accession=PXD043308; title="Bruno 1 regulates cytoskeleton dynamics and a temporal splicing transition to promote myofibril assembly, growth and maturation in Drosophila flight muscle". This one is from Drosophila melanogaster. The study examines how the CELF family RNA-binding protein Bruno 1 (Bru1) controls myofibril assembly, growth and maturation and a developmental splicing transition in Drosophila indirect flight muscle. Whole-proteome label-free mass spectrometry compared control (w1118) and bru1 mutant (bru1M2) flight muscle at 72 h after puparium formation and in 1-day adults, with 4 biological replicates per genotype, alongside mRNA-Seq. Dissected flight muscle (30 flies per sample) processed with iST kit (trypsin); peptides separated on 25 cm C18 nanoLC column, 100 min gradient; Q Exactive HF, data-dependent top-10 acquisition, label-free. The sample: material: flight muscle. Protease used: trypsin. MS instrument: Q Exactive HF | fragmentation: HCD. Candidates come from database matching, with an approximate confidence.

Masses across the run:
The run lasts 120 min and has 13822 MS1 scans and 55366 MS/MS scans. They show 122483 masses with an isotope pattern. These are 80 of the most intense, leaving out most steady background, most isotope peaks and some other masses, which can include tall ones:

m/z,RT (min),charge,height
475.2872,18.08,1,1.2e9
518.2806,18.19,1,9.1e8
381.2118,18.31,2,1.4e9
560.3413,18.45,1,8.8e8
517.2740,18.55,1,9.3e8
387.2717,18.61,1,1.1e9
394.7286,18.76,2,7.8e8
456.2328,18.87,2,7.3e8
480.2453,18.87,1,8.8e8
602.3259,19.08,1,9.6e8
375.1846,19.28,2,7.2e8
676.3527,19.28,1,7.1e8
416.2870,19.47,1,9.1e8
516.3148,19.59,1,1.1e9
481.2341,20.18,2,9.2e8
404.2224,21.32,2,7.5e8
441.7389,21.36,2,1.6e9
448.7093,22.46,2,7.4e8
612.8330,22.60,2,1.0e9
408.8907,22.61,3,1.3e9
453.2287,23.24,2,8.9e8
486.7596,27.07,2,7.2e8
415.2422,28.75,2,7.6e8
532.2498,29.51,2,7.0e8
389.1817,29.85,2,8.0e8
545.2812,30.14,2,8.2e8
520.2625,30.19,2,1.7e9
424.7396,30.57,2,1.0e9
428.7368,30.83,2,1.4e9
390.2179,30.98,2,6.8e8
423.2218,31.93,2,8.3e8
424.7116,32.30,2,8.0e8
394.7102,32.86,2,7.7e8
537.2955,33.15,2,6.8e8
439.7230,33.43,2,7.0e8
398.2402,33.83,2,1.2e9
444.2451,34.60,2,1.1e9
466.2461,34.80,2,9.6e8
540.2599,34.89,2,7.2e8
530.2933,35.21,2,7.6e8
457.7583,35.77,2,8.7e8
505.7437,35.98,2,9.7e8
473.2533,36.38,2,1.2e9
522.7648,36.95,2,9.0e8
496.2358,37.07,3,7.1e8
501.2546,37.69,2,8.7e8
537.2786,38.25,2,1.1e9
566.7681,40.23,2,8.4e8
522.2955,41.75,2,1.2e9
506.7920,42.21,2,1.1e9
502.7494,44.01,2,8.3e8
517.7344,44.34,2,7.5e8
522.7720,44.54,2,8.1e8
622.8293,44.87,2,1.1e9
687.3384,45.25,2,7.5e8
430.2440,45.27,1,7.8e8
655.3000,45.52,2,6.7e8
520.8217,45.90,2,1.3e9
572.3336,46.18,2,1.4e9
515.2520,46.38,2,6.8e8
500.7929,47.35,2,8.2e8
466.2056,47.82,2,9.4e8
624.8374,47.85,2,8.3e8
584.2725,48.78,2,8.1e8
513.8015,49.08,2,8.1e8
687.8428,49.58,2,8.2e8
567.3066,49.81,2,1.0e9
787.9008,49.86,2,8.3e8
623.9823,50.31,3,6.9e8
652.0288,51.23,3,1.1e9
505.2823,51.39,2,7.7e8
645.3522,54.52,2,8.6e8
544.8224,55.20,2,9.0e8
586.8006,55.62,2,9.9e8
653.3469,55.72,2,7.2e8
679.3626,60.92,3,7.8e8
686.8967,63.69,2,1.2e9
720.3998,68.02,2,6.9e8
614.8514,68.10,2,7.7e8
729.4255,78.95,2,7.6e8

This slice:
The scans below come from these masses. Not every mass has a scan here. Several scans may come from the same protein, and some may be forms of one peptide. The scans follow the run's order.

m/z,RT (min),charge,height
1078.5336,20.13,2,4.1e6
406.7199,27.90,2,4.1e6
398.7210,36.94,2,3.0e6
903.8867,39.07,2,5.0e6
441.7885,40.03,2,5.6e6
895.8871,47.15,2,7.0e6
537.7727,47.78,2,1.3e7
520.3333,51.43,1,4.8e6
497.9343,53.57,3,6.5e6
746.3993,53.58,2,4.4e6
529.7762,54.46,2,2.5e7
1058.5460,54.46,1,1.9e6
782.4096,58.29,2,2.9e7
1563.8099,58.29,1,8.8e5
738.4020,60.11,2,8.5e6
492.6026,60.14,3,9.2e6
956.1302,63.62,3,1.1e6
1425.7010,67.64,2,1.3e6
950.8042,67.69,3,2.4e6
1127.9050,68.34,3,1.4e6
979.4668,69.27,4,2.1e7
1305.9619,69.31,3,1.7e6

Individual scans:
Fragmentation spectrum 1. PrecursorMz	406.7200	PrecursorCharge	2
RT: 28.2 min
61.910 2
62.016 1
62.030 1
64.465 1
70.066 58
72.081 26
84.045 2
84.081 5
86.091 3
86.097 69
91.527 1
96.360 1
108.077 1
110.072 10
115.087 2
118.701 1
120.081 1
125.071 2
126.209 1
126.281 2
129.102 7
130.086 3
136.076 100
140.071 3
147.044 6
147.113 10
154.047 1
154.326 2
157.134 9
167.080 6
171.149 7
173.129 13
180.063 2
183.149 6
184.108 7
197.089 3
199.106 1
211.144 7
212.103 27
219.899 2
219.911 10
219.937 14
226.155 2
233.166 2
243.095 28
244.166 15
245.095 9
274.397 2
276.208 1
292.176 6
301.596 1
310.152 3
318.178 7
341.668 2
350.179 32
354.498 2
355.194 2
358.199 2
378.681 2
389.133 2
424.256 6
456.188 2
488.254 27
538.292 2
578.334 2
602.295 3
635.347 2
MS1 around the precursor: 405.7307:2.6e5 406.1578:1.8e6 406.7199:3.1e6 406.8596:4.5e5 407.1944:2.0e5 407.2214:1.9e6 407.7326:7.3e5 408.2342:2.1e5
Peak assignments:
- imm P, 70.066
- imm K-NH3, 84.081
- imm L/I, 86.097
- y1-H2O, 129.102
- y1-NH3, 130.086
- y1, 147.113
- a2, 183.149
- b2, 211.144
- y2-H2O, 226.155
- y2, 244.166
- y6-CH4SO(2+), 318.178
- y6-NH3(2+), 341.668
- y6(2+), 350.179
- y4-CH4SO, 424.256
- int. PNPM(+15.99), 456.188
- y4, 488.254
- y5, 602.295
Matches:
#1 IPNPM(+15.99)PK - almost certain

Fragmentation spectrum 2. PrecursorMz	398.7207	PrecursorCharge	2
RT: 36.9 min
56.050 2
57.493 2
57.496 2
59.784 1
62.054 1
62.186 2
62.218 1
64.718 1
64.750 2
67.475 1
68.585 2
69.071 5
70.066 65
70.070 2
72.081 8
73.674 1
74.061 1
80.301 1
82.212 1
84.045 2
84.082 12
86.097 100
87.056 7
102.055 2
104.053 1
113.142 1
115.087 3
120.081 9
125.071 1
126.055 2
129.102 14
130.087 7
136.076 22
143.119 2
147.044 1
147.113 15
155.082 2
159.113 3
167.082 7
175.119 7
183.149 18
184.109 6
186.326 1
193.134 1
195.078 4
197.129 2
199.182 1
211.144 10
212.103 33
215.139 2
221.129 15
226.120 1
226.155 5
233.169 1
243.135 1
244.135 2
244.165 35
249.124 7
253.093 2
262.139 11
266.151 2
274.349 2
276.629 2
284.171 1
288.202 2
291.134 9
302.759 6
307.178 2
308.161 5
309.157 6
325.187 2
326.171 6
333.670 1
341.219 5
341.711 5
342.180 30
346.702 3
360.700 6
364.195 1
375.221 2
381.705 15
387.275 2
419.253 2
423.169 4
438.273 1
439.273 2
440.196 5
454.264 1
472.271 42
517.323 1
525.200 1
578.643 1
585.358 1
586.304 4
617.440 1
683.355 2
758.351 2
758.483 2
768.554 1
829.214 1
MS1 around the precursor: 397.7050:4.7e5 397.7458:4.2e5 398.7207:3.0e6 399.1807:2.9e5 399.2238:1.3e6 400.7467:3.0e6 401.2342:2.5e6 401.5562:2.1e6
Compared with scan 1, the neutral mass is about 16.00 Da lighter. The peaks in common include that scan's b2, y1 and y2. Moved by the same mass, divided by the ion's charge: that scan's y5 to 586.304, y6(2+) to 342.180.
Peak assignments:
- imm P, 70.066
- imm K-NH3, 84.082
- imm L/I, 86.097
- imm N, 87.056
- imm M, 104.053
- y1-H2O, 129.102
- y1-NH3, 130.087
- y1, 147.113
- a2, 183.149
- int. PN-CO, 184.109
- b2-H2O, 193.134
- b2, 211.144
- int. PN, 212.103
- y2-H2O, 226.155
- y2, 244.165
- b3-H2O, 307.178
- b3-NH3, 308.161
- int. PNP, 309.157
- b3, 325.187
- y6-NH3(2+), 333.670
- y6(2+), 342.180
- int. PNPM, 440.196
- y5, 586.304
- y6, 683.355
Matches:
#1 IPNPMPK - highly likely

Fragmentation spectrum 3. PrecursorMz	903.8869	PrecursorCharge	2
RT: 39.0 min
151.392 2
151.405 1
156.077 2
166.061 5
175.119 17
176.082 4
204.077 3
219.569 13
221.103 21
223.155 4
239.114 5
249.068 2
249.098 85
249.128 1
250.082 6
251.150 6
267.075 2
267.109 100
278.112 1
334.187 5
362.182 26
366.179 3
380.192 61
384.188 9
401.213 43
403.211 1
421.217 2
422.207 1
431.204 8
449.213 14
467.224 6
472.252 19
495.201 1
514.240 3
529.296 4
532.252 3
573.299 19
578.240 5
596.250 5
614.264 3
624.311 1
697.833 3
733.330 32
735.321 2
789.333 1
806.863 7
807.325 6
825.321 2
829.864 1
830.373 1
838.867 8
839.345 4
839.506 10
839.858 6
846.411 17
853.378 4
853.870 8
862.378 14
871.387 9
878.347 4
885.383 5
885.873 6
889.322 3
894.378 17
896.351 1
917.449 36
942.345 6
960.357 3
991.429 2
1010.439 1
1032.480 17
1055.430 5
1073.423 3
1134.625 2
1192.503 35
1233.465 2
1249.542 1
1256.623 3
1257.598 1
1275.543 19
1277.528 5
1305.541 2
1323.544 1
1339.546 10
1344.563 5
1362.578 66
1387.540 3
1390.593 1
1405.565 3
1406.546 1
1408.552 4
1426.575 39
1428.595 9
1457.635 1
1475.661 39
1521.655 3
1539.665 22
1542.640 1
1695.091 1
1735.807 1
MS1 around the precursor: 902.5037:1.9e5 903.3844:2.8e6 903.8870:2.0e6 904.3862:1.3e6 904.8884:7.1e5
Peak assignments:
- y1, 175.119
- int. HL-CO, 223.155
- a2, 239.114
- b2-H2O, 249.098
- int. HL, 251.150
- b2, 267.109
- b3-H2O, 362.182
- b3, 380.192
- y3-NH3, 384.188
- y3, 401.213
- b4-H2O, 449.213
- b4, 467.224
- y4, 472.252
- y5, 573.299
- b5-H2O, 596.250
- b5, 614.264
- y6, 733.330
- y14-CH4SO(2+), 806.863
- b14-H2O(2+), 807.325
- b7-CH4SO, 825.321
- y14-H2O(2+), 829.864
- y14-H2O(2+) isotope, 830.373
- y14(2+), 838.867
- y7, 846.411
- p-CH4SO(2+), 871.387
- b7, 889.322
- p-H2O(2+), 894.378
- b8-CH4SO, 896.351
- y8, 917.449
- b8-H2O, 942.345
- b8, 960.357
- y9, 1032.480
- b9-H2O, 1055.430
- y10, 1192.503
- b10, 1233.465
- y11-CH4SO, 1275.543
- y11, 1339.546
- y12-CH4SO, 1362.578
- b12-H2O, 1387.540
- b12, 1405.565
- y12-H2O, 1408.552
- y12, 1426.575
- y13-CH4SO, 1475.661
- y13-H2O, 1521.655
- y13, 1539.665
Matches:
#1 EHLSM(+15.99)C(+57.02)DALC(+57.02)TAPER via the M+1 peak - almost certain

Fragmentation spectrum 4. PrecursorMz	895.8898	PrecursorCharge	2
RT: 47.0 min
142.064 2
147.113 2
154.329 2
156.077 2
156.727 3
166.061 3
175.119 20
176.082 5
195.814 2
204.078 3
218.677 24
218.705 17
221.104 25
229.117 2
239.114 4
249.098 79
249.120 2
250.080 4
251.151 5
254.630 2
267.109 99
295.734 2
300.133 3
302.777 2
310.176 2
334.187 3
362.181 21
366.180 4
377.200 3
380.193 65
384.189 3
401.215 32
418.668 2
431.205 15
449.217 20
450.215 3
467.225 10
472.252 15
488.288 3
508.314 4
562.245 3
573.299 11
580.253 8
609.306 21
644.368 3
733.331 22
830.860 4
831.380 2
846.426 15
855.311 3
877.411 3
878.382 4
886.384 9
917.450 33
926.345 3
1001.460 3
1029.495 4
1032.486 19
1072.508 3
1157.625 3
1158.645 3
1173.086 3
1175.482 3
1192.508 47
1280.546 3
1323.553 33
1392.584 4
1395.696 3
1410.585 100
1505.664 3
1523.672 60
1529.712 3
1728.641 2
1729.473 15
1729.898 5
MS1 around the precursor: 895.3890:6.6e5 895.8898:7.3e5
Peak assignments:
- y1, 175.119
- a2, 239.114
- b2-H2O, 249.098
- int. HL, 251.151
- b2, 267.109
- b3-H2O, 362.181
- b3, 380.193
- y3-NH3, 384.189
- y3, 401.215
- b4-H2O, 449.217
- b4, 467.225
- y4, 472.252
- y5, 573.299
- b5-H2O, 580.253
- y6, 733.331
- y14(2+), 830.860
- b7-H2O, 855.311
- p-H2O(2+), 886.384
- y8, 917.450
- b8-H2O, 926.345
- y9, 1032.486
- y10-NH3, 1175.482
- y10, 1192.508
- y11, 1323.553
- y12-H2O, 1392.584
- y12, 1410.585
- y13-H2O, 1505.664
- y13, 1523.672
Matches:
#1 EHLSMC(+57.02)DALC(+57.02)TAPER via the M+1 peak - almost certain

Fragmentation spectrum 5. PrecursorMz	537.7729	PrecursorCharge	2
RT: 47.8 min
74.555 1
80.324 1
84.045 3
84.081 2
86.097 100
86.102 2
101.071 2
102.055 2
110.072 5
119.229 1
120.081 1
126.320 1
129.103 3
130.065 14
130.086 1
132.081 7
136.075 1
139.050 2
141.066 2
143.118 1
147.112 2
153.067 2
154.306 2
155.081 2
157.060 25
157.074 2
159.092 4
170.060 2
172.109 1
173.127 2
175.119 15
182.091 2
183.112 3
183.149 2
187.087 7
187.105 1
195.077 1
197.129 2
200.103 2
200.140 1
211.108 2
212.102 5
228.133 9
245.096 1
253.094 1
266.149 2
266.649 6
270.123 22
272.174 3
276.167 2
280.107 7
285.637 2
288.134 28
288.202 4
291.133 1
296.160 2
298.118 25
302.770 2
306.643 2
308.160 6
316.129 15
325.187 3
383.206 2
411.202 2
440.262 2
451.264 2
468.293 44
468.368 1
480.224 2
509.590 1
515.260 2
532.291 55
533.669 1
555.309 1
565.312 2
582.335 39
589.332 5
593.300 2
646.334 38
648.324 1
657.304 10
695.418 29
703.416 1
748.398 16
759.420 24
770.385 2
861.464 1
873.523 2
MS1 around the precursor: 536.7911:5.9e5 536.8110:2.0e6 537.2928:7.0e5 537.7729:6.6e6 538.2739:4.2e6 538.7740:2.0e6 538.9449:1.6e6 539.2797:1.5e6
Peak assignments:
- imm E-H2O, 84.045
- imm L/I, 86.097
- a1, 102.055
- imm W, 159.092
- y1, 175.119
- int. IN-CO, 200.140
- int. NP, 212.102
- int. IN, 228.133
- int. PM(+15.99), 245.096
- y4(2+), 266.649
- a2, 288.134
- y2, 288.202
- b2-H2O, 298.118
- b2, 316.129
- int. INP, 325.187
- b3-H2O, 411.202
- y4-CH4SO, 468.293
- y4-NH3, 515.260
- y4, 532.291
- y5-CH4SO, 582.335
- y5, 646.334
- y6-CH4SO, 695.418
- y6, 759.420
Matches:
#1 EWINPM(+15.99)IR - almost certain

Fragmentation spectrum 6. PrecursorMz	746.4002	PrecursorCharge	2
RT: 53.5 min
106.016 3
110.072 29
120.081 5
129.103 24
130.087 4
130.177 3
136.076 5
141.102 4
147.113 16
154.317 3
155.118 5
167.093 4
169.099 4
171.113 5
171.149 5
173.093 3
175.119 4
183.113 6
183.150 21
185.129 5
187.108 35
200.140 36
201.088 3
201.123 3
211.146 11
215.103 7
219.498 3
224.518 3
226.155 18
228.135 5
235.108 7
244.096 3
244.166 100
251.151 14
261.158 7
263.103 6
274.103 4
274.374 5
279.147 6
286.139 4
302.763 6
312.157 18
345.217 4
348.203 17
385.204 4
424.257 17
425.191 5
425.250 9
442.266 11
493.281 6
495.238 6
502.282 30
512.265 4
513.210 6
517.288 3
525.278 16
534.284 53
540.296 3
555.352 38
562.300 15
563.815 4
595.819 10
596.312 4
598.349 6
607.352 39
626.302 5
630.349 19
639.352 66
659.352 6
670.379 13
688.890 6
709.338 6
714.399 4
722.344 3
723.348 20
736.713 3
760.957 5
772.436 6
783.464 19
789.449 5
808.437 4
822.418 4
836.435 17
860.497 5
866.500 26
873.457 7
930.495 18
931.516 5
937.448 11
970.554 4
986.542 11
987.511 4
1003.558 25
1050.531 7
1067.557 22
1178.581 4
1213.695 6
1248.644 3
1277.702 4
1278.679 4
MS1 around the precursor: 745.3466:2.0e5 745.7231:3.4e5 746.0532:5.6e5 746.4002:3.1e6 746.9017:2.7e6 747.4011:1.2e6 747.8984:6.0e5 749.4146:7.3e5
Peak assignments:
- imm H, 110.072
- y1-H2O, 129.103
- y1-NH3, 130.087
- y1, 147.113
- int. PI-CO, 183.150
- a2, 187.108
- int. PI, 211.146
- b2, 215.103
- y2-H2O, 226.155
- y2, 244.166
- int. IH, 251.151
- b3, 312.157
- y3, 345.217
- int. PIH, 348.203
- y4-H2O, 424.257
- y4, 442.266
- int. PIHM(+15.99), 495.238
- y9-CH4SO(2+), 502.282
- y9-H2O(2+), 525.278
- y9(2+), 534.284
- y5, 555.352
- b5, 562.300
- y11-CH4SO(2+), 607.352
- y11-H2O(2+), 630.349
- y11(2+), 639.352
- y6, 670.379
- y12(2+), 688.890
- b6, 709.338
- p-CH4SO(2+), 714.399
- int. PIHM(+15.99)ID, 723.348
- y7, 783.464
- b7, 822.418
- y8-CH4SO, 866.500
- y8, 930.495
- b8, 937.448
- y9-CH4SO, 1003.558
- b9, 1050.531
- y9, 1067.557
- y11-CH4SO, 1213.695
- b11, 1248.644
- y11, 1277.702
Matches:
#1 DVPIHM(+15.99)IDLPTPK - almost certain

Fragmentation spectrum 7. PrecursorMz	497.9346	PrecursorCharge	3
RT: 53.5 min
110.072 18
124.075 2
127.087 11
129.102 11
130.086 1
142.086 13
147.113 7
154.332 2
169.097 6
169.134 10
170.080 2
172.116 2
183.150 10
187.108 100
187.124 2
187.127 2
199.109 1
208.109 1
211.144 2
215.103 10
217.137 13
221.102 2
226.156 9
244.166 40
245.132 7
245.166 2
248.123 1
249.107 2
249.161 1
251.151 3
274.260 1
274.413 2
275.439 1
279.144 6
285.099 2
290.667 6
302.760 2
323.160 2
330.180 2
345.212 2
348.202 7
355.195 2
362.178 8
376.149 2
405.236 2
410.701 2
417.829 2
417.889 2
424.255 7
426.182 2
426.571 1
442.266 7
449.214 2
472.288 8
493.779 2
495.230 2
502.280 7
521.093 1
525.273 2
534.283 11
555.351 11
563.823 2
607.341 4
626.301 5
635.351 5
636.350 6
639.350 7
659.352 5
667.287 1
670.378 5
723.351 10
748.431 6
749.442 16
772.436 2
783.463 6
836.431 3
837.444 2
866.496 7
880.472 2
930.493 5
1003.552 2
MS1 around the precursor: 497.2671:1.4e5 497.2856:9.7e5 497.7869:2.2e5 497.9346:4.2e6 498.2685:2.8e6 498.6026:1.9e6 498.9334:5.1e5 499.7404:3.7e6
Same neutral mass as scan 6, in a different charge state and at about the same time. Shared peaks include that scan's y3, y4, y5, y6, y7, y8, y9(2+) and y11(2+).
Peak assignments:
- imm H, 110.072
- y1-H2O, 129.102
- y1-NH3, 130.086
- y1, 147.113
- int. PI-CO, 183.150
- a2, 187.108
- int. PT, 199.109
- int. PI, 211.144
- b2, 215.103
- y2-H2O, 226.156
- y2, 244.166
- int. IH, 251.151
- int. HM(+15.99), 285.099
- y3, 345.212
- int. PIH, 348.202
- y4-H2O, 424.255
- y11(3+), 426.571
- y4, 442.266
- y9-CH4SO(2+), 502.280
- y9-H2O(2+), 525.273
- y9(2+), 534.283
- y5, 555.351
- y11(2+), 639.350
- y6, 670.378
- int. PIHM(+15.99)ID, 723.351
- y7, 783.463
- y8-CH4SO, 866.496
- y8, 930.493
- y9-CH4SO, 1003.552
Matches:
#1 DVPIHM(+15.99)IDLPTPK - almost certain

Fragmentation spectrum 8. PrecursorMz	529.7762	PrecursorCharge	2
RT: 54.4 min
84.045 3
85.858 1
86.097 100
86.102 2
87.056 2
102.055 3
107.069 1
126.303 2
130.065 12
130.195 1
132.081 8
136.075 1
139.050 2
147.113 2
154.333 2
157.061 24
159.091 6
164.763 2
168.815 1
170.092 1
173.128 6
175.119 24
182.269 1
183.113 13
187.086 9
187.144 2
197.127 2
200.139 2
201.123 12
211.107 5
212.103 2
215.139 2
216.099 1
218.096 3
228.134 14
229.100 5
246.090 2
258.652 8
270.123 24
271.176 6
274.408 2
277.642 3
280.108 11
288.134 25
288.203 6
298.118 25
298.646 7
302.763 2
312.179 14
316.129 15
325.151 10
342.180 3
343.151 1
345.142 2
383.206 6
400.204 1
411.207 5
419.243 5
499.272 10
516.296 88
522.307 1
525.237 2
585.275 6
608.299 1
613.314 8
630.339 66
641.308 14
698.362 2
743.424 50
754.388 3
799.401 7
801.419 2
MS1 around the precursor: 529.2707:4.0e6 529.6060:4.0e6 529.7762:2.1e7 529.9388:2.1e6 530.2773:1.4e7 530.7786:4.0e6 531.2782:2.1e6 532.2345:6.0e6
Relative to scan 5, the neutral mass is about 15.99 Da lighter. The peaks in common include scan 5's b2, y1 and y2. Shifted by that mass, divided by the ion's charge: scan 5's y4 to 516.296, y4(2+) to 258.652, y5 to 630.339, y6 to 743.424.
Peak assignments:
- imm E-H2O, 84.045
- imm L/I, 86.097
- imm N, 87.056
- a1, 102.055
- imm W, 159.091
- y1, 175.119
- int. IN-CO, 200.139
- int. NP, 212.103
- int. IN, 228.134
- int. PM, 229.100
- y4(2+), 258.652
- y2-NH3, 271.176
- a2, 288.134
- y2, 288.203
- b2-H2O, 298.118
- b2, 316.129
- b3-H2O, 411.207
- y3, 419.243
- y4-NH3, 499.272
- y4, 516.296
- y5-NH3, 613.314
- y5, 630.339
- y6, 743.424
Matches:
#1 EWINPMIR - almost certain

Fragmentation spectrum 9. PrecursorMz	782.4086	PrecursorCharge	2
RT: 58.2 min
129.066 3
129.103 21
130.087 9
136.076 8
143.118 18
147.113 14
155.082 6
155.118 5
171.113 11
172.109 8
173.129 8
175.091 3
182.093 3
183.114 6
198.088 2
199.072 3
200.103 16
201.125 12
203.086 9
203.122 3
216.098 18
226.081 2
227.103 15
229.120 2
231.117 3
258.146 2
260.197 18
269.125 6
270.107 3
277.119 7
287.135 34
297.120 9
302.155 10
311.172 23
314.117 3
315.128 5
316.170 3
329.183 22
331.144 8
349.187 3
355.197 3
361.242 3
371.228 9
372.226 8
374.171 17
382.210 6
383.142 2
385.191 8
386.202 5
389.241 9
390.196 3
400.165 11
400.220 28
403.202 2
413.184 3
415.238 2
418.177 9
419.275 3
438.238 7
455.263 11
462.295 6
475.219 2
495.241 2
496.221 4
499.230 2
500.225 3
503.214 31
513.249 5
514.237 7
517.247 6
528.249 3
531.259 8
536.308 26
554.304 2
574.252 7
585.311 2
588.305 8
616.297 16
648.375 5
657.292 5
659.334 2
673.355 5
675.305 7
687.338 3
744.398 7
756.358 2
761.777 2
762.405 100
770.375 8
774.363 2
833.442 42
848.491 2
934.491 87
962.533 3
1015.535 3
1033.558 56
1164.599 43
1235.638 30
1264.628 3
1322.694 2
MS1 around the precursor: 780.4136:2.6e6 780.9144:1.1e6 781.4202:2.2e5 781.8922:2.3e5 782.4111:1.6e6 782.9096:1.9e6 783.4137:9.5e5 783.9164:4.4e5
Peak assignments:
- y1-H2O, 129.103
- y1-NH3, 130.087
- y1, 147.113
- int. QA-CO, 172.109
- a2, 173.129
- int. AM-CO, 175.091
- b2-H2O, 183.114
- int. SQ-H2O, 198.088
- int. QA, 200.103
- b2, 201.125
- int. AM, 203.086
- int. MV-CO, 203.122
- int. SQ, 216.098
- int. PE, 227.103
- int. MV, 231.117
- y2, 260.197
- int. SQA-H2O, 269.125
- int. EF, 277.119
- int. SQA, 287.135
- int. AMV, 302.155
- b3-H2O, 311.172
- b3, 329.183
- int. QAM, 331.144
- y3-H2O, 371.228
- a4, 372.226
- int. PEF, 374.171
- b4-H2O, 382.210
- y3, 389.241
- b4, 400.220
- int. AMVT, 403.202
- int. SQAM, 418.177
- int. PEFE, 503.214
- b5-H2O, 513.249
- b5-NH3, 514.237
- b5, 531.259
- y4, 536.308
- int. PEFEL, 616.297
- y6-H2O, 744.398
- y6, 762.405
- y7, 833.442
- y8, 934.491
- y9, 1033.558
- y10, 1164.599
- y11, 1235.638
Matches:
#1 LSQAMVTAPEFELK - almost certain

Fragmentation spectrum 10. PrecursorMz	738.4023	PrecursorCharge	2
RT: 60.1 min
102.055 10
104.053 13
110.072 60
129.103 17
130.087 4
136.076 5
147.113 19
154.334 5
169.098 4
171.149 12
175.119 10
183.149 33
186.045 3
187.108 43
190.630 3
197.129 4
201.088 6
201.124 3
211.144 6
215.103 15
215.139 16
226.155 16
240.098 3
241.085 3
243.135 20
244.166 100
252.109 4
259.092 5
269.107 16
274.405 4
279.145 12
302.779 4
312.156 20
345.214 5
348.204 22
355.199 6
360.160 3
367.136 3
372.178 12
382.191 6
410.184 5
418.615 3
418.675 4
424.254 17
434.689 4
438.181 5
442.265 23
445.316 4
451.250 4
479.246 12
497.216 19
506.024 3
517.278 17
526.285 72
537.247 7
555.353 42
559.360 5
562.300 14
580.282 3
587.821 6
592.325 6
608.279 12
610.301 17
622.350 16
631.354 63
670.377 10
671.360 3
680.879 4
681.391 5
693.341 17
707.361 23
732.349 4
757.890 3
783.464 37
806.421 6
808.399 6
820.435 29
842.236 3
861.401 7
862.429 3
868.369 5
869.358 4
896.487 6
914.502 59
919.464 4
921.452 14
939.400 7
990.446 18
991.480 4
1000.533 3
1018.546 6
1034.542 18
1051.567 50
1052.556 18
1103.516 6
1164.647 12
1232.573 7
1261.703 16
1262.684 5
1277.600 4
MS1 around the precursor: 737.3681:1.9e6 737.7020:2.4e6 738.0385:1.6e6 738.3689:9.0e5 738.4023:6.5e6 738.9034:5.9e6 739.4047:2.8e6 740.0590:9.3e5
Compared with scan 7, the neutral mass is about 15.99 Da lighter. Recurring here: that scan's b2, y1, y2, y3, y4, y5, y6 and y7. Moved by the same mass, divided by the ion's charge: scan 7's y8 to 914.502, y9(2+) to 526.285, y11(2+) to 631.354.
Peak assignments:
- imm M, 104.053
- imm H, 110.072
- y1-H2O, 129.103
- y1-NH3, 130.087
- y1, 147.113
- int. PI-CO, 183.149
- a2, 187.108
- int. VP, 197.129
- int. PI, 211.144
- b2, 215.103
- y2-H2O, 226.155
- y2, 244.166
- int. HM, 269.107
- b3, 312.156
- y3, 345.214
- int. PIH, 348.204
- int. MID, 360.160
- int. IHM, 382.191
- y4-H2O, 424.254
- y4, 442.265
- int. PIHM, 479.246
- int. HMID, 497.216
- y9-H2O(2+), 517.278
- y9(2+), 526.285
- y5, 555.353
- b5, 562.300
- int. PIHMI, 592.325
- y11-H2O(2+), 622.350
- y11(2+), 631.354
- y6, 670.377
- b6, 693.341
- int. PIHMID, 707.361
- y7, 783.464
- b7, 806.421
- y8-H2O, 896.487
- y8, 914.502
- b8, 921.452
- b9, 1034.542
- y9, 1051.567
- y10, 1164.647
- y11, 1261.703
Matches:
#1 DVPIHMIDLPTPK - almost certain
Probably co-isolated: IEELEEEVEAER (2+, m/z 737.85): y1 175.119, b2 243.135, b3 372.178, y6 732.349, y7 861.401, y8 990.446, y10 1232.573

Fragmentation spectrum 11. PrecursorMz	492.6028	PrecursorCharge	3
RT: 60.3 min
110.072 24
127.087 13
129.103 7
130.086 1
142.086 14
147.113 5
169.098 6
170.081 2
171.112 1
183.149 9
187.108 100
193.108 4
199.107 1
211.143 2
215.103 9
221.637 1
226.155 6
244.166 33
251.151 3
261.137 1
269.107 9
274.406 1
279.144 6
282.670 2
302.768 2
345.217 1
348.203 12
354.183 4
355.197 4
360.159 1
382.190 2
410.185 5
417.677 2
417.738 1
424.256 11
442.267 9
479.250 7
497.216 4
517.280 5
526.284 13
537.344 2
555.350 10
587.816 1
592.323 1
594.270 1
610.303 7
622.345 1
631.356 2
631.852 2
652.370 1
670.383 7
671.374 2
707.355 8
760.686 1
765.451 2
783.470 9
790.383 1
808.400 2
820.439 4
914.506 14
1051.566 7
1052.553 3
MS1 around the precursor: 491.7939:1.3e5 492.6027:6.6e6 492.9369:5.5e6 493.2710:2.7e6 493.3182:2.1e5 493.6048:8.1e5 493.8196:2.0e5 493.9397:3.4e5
Same neutral mass as scan 10, at another charge and at about the same time. Recurring here: scan 10's y4, y5, y6, y7, y8, y9, y9(2+) and y11(2+).
Peak assignments:
- imm H, 110.072
- y1-H2O, 129.103
- y1-NH3, 130.086
- y1, 147.113
- int. PT-CO, 171.112
- int. PI-CO, 183.149
- a2, 187.108
- int. PT, 199.107
- int. PI, 211.143
- b2, 215.103
- y4(2+), 221.637
- y2-H2O, 226.155
- y2, 244.166
- int. IH, 251.151
- int. HM, 269.107
- y3, 345.217
- int. PIH, 348.203
- int. MID, 360.159
- int. IHM, 382.190
- y4-H2O, 424.256
- y4, 442.267
- int. HMID, 497.216
- y9-H2O(2+), 517.280
- y9(2+), 526.284
- y5-H2O, 537.344
- y5, 555.350
- y11-H2O(2+), 622.345
- y11(2+), 631.356
- y11(2+) isotope, 631.852
- y6-H2O, 652.370
- y6, 670.383
- int. PIHMID, 707.355
- y7-H2O, 765.451
- y7, 783.470
- y8, 914.506
- y9, 1051.566
Matches:
#1 DVPIHMIDLPTPK - almost certain

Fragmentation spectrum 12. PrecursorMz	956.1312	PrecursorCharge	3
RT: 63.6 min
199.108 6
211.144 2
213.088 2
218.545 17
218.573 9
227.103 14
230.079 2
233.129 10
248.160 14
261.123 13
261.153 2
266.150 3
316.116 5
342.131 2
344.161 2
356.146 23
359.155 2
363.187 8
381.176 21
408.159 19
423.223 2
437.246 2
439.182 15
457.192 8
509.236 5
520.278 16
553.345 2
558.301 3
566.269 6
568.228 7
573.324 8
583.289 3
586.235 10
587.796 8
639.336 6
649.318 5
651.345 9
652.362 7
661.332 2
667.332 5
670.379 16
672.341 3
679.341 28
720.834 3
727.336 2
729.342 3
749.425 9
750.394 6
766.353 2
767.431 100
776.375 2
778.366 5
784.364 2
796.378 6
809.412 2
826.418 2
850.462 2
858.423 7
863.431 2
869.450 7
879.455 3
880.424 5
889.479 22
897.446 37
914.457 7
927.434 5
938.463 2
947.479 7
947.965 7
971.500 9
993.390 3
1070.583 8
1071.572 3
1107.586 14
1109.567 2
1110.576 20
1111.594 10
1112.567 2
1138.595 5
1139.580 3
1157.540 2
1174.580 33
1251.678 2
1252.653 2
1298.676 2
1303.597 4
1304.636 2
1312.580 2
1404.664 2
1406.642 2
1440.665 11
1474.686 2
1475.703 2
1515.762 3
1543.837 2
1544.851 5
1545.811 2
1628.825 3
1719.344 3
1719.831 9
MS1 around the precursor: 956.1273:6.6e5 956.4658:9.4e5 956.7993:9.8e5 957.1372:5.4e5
Peak assignments:
- y2, 248.160
- int. APP, 266.150
- int. PEE, 356.146
- y3, 363.187
- int. PPAD, 381.176
- int. PYM(+15.99), 408.159
- int. PPID, 423.223
- int. PEET, 457.192
- int. PPADQ, 509.236
- int. PPPID, 520.278
- y5, 573.324
- int. PEETE, 586.235
- y10(2+), 587.796
- y6-H2O, 652.362
- int. PLPEET, 667.332
- y6, 670.379
- b7, 727.336
- y7-H2O, 749.425
- y7-NH3, 750.394
- b8-H2O, 766.353
- y7, 767.431
- b8, 784.364
- y8-CH4SO, 850.462
- a9, 869.450
- b9, 897.446
- y8, 914.457
- b11, 1107.586
- y10-CH4SO, 1110.576
- y10-NH3, 1157.540
- y10, 1174.580
- y12, 1404.664
Matches:
#1 FAPPADQGIPLPEETEPYM(+15.99)PPPIDTK - highly likely

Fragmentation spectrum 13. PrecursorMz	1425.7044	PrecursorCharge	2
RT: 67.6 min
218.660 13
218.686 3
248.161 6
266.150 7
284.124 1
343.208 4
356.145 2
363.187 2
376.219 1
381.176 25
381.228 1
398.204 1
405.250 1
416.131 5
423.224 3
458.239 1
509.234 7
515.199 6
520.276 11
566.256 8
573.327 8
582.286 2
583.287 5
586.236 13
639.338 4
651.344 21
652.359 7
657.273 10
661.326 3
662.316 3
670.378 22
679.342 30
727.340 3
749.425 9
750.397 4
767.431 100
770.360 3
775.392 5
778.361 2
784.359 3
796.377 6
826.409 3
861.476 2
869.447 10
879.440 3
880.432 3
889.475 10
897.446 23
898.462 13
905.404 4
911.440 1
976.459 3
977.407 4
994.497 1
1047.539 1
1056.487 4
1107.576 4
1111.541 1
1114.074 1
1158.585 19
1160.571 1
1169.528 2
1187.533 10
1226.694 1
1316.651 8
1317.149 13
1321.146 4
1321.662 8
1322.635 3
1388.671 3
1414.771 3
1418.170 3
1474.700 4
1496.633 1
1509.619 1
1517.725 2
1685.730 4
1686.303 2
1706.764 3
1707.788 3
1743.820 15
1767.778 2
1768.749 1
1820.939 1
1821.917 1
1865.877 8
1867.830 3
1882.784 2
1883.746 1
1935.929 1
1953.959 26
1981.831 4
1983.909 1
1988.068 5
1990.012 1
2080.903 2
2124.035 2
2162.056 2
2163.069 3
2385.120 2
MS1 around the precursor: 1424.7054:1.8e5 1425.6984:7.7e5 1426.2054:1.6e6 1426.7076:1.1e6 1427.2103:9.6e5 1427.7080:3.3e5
Compared with scan 12, this peptide measures about 15.98 Da lighter. Recurring here: scan 12's b8, b9, b11, y2, y3, y5, y6 and y7. Shifted by that mass: scan 12's y8 to 898.462, y10 to 1158.585, y12 to 1388.671.
Peak assignments:
- y2, 248.161
- int. APP, 266.150
- int. PAD, 284.124
- int. PEE, 356.145
- y3, 363.187
- int. PPAD, 381.176
- int. PPPI, 405.250
- int. PPID, 423.224
- int. PPADQ, 509.234
- int. PPPID, 520.276
- int. PPADQG, 566.256
- y5, 573.327
- int. PADQGI, 582.286
- int. PEETE, 586.236
- y6-H2O, 652.359
- y6, 670.378
- b7, 727.340
- y7-H2O, 749.425
- y7-NH3, 750.397
- y7, 767.431
- b8, 784.359
- a9, 869.447
- b9-H2O, 879.440
- b9-NH3, 880.432
- b9, 897.446
- y8, 898.462
- b10, 994.497
- b11, 1107.576
- y10, 1158.585
- y24(2+), 1316.651
- y24(2+) isotope, 1317.149
- y12, 1388.671
- y13, 1517.725
- y15, 1743.820
- b18-NH3, 1935.929
- y17, 1953.959
- y19, 2124.035
Matches:
#1 FAPPADQGIPLPEETEPYMPPPIDTK - almost certain

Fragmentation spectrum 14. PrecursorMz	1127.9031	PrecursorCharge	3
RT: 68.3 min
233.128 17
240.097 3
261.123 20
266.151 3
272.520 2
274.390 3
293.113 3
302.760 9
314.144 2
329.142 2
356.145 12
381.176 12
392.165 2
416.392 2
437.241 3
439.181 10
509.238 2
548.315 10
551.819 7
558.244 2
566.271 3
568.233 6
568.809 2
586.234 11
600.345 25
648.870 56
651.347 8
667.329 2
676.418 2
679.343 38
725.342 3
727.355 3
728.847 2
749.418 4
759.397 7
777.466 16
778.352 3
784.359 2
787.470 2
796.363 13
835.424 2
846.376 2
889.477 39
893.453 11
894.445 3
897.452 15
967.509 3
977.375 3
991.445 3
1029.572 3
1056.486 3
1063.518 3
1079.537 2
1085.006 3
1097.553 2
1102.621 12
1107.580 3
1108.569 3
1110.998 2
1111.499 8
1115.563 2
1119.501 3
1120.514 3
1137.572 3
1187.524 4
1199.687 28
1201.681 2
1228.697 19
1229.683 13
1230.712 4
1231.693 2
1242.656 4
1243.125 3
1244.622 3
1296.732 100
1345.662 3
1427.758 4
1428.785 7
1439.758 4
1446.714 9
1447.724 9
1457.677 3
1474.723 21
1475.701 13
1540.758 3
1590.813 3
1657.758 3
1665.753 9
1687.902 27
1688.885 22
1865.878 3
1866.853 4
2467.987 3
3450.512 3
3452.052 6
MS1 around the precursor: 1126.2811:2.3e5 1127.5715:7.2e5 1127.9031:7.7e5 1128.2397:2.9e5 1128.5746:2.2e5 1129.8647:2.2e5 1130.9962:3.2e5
Peak assignments:
- y4-NH3(2+), 266.151
- int. PEE, 356.145
- int. PPAD, 381.176
- int. PYM, 392.165
- int. PLPE, 437.241
- int. PPADQ, 509.238
- y4, 548.315
- y9(2+), 551.819
- int. PEETE, 586.234
- y10(2+), 600.345
- y11(2+), 648.870
- int. PLPEET, 667.329
- y5, 676.418
- b7, 727.355
- y6, 777.466
- b8, 784.359
- b9, 897.452
- y18-H2O(2+), 1079.537
- y9, 1102.621
- b11, 1107.580
- y10, 1199.687
- y11, 1296.732
- y12, 1427.758
- y13, 1590.813
- y14, 1687.902
Matches:
#1 FAPPADQGIPLPEETEPYMPPPIDTKPYLR via the M+2 peak - highly likely

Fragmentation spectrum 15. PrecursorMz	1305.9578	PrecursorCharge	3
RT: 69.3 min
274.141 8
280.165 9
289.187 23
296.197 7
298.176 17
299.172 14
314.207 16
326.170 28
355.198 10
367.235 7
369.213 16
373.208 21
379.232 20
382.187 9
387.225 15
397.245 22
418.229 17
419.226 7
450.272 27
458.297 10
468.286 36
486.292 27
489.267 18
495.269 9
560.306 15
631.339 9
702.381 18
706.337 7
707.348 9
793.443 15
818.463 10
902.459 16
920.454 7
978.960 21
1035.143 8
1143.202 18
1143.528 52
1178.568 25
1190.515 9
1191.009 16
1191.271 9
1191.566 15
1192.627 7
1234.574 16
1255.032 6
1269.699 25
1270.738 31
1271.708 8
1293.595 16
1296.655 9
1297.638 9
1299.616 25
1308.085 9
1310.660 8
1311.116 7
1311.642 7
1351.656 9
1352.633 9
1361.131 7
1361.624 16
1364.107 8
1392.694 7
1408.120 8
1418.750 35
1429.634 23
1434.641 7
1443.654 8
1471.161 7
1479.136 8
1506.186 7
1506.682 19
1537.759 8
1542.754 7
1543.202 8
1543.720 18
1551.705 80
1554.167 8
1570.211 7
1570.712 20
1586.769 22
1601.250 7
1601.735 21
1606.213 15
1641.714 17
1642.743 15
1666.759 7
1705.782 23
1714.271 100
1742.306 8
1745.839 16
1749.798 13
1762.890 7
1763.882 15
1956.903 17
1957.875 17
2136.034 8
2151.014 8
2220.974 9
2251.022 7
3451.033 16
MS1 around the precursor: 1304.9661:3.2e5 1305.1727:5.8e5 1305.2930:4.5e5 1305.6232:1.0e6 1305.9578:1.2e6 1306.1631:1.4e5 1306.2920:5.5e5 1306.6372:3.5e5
Peak assignments:
- int. TTA, 274.141
- y3, 289.187
- b3-H2O, 296.197
- b3, 314.207
- int. PEV, 326.170
- int. PFH, 382.187
- int. LTTA, 387.225
- b4-H2O, 397.245
- y4, 418.229
- a5, 458.297
- b5-H2O, 468.286
- b5, 486.292
- y5, 489.267
- int. PFHL, 495.269
- y6, 560.306
- y7, 631.339
- y8, 702.381
- int. PEVPFH, 707.348
- b8-H2O, 793.443
- y10, 902.459
- y12, 1178.568
- y22(2+), 1190.515
- y22(2+) isotope, 1191.009
- b11, 1192.627
- y23(2+), 1255.032
- y13, 1293.595
- b23(2+), 1310.660
- y25(2+), 1361.131
- y25(2+) isotope, 1361.624
- y26(2+), 1429.634
- b26(2+), 1506.186
- b26(2+) isotope, 1506.682
- y28-NH3(2+), 1543.202
- y28(2+), 1551.705
- y29(2+), 1601.250
- y31-NH3(2+), 1705.782
- y31(2+), 1714.271
- y32(2+), 1749.798
- y19-H2O, 1957.875
Matches:
#1 VLTTAPEVPFHLVEC(+57.02)PFPRPC(+57.02)GDDFEAEAAAAEAAK via the M+3 peak - almost certain

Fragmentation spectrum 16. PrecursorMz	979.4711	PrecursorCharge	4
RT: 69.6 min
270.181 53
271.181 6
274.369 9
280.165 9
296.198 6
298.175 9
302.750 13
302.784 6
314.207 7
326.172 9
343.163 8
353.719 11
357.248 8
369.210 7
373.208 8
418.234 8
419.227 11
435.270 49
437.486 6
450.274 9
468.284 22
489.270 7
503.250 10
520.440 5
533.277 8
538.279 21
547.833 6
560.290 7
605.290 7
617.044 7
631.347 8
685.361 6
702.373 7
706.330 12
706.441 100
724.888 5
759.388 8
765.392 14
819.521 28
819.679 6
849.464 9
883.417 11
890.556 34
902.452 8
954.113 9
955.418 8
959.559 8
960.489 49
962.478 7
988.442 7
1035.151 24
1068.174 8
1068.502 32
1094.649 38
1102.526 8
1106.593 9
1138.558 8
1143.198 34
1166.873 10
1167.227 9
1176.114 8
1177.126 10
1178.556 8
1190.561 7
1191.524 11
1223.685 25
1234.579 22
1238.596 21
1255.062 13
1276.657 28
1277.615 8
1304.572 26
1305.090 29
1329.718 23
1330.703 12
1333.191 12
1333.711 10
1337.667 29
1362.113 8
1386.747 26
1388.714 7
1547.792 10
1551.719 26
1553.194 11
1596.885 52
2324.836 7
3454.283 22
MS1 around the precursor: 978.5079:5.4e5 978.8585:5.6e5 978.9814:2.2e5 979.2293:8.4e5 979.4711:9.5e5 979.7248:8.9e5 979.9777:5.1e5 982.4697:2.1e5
Peak assignments:
- b3-H2O, 296.198
- b3, 314.207
- y4, 418.234
- b5-H2O, 468.284
- y5, 489.270
- y7, 631.347
- y8-NH3, 685.361
- y8, 702.373
- y10, 902.452
- b17-H2O(2+), 960.489
- y19(2+), 988.442
- y31(3+), 1143.198
- y32(3+), 1166.873
- y12, 1178.556
- y23(2+), 1255.062
- y24(2+), 1304.572
- y28(2+), 1551.719
Matches:
#1 VLTTAPEVPFHLVEC(+57.02)PFPRPC(+57.02)GDDFEAEAAAAEAAK via the M+2 peak - highly likely

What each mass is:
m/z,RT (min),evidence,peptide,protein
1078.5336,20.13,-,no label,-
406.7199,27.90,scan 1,IPNPM(+15.99)PK,Zasp52
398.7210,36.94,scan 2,IPNPMPK,Zasp52
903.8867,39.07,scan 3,EHLSM(+15.99)C(+57.02)DALC(+57.02)TAPER via the M+1 peak,Zasp52
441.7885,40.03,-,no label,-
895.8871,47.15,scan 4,EHLSMC(+57.02)DALC(+57.02)TAPER via the M+1 peak,Zasp52
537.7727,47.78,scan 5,EWINPM(+15.99)IR,Zasp52
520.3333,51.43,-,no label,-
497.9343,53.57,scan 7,DVPIHM(+15.99)IDLPTPK,Zasp52
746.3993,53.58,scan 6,DVPIHM(+15.99)IDLPTPK,Zasp52
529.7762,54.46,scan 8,EWINPMIR,Zasp52
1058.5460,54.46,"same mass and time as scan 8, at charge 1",EWINPMIR,Zasp52
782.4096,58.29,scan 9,LSQAMVTAPEFELK,Zasp52
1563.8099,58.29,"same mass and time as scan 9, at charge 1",LSQAMVTAPEFELK,Zasp52
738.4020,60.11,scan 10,DVPIHMIDLPTPK,Zasp52
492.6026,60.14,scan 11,DVPIHMIDLPTPK,Zasp52
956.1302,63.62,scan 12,FAPPADQGIPLPEETEPYM(+15.99)PPPIDTK,Zasp52
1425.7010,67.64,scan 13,FAPPADQGIPLPEETEPYMPPPIDTK,Zasp52
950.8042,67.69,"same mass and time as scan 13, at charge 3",FAPPADQGIPLPEETEPYMPPPIDTK,Zasp52
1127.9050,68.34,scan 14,FAPPADQGIPLPEETEPYMPPPIDTKPYLR via the M+2 peak,Zasp52
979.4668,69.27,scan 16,VLTTAPEVPFHLVEC(+57.02)PFPRPC(+57.02)GDDFEAEAAAAEAAK via the M+2 peak,Zasp52
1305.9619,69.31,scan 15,VLTTAPEVPFHLVEC(+57.02)PFPRPC(+57.02)GDDFEAEAAAAEAAK via the M+3 peak,Zasp52

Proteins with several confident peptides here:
- Scans 1, 2, 3, 4, 5, 6, 7, 8, 9, 10, 11, 12, 13, 14, 15 and 16: 8 peptides of PDZ and LIM domain protein Zasp (Zasp52, A1ZA47). These scans cover residues 853-903, 942-985 and 1013-1040 of its 2194 residues.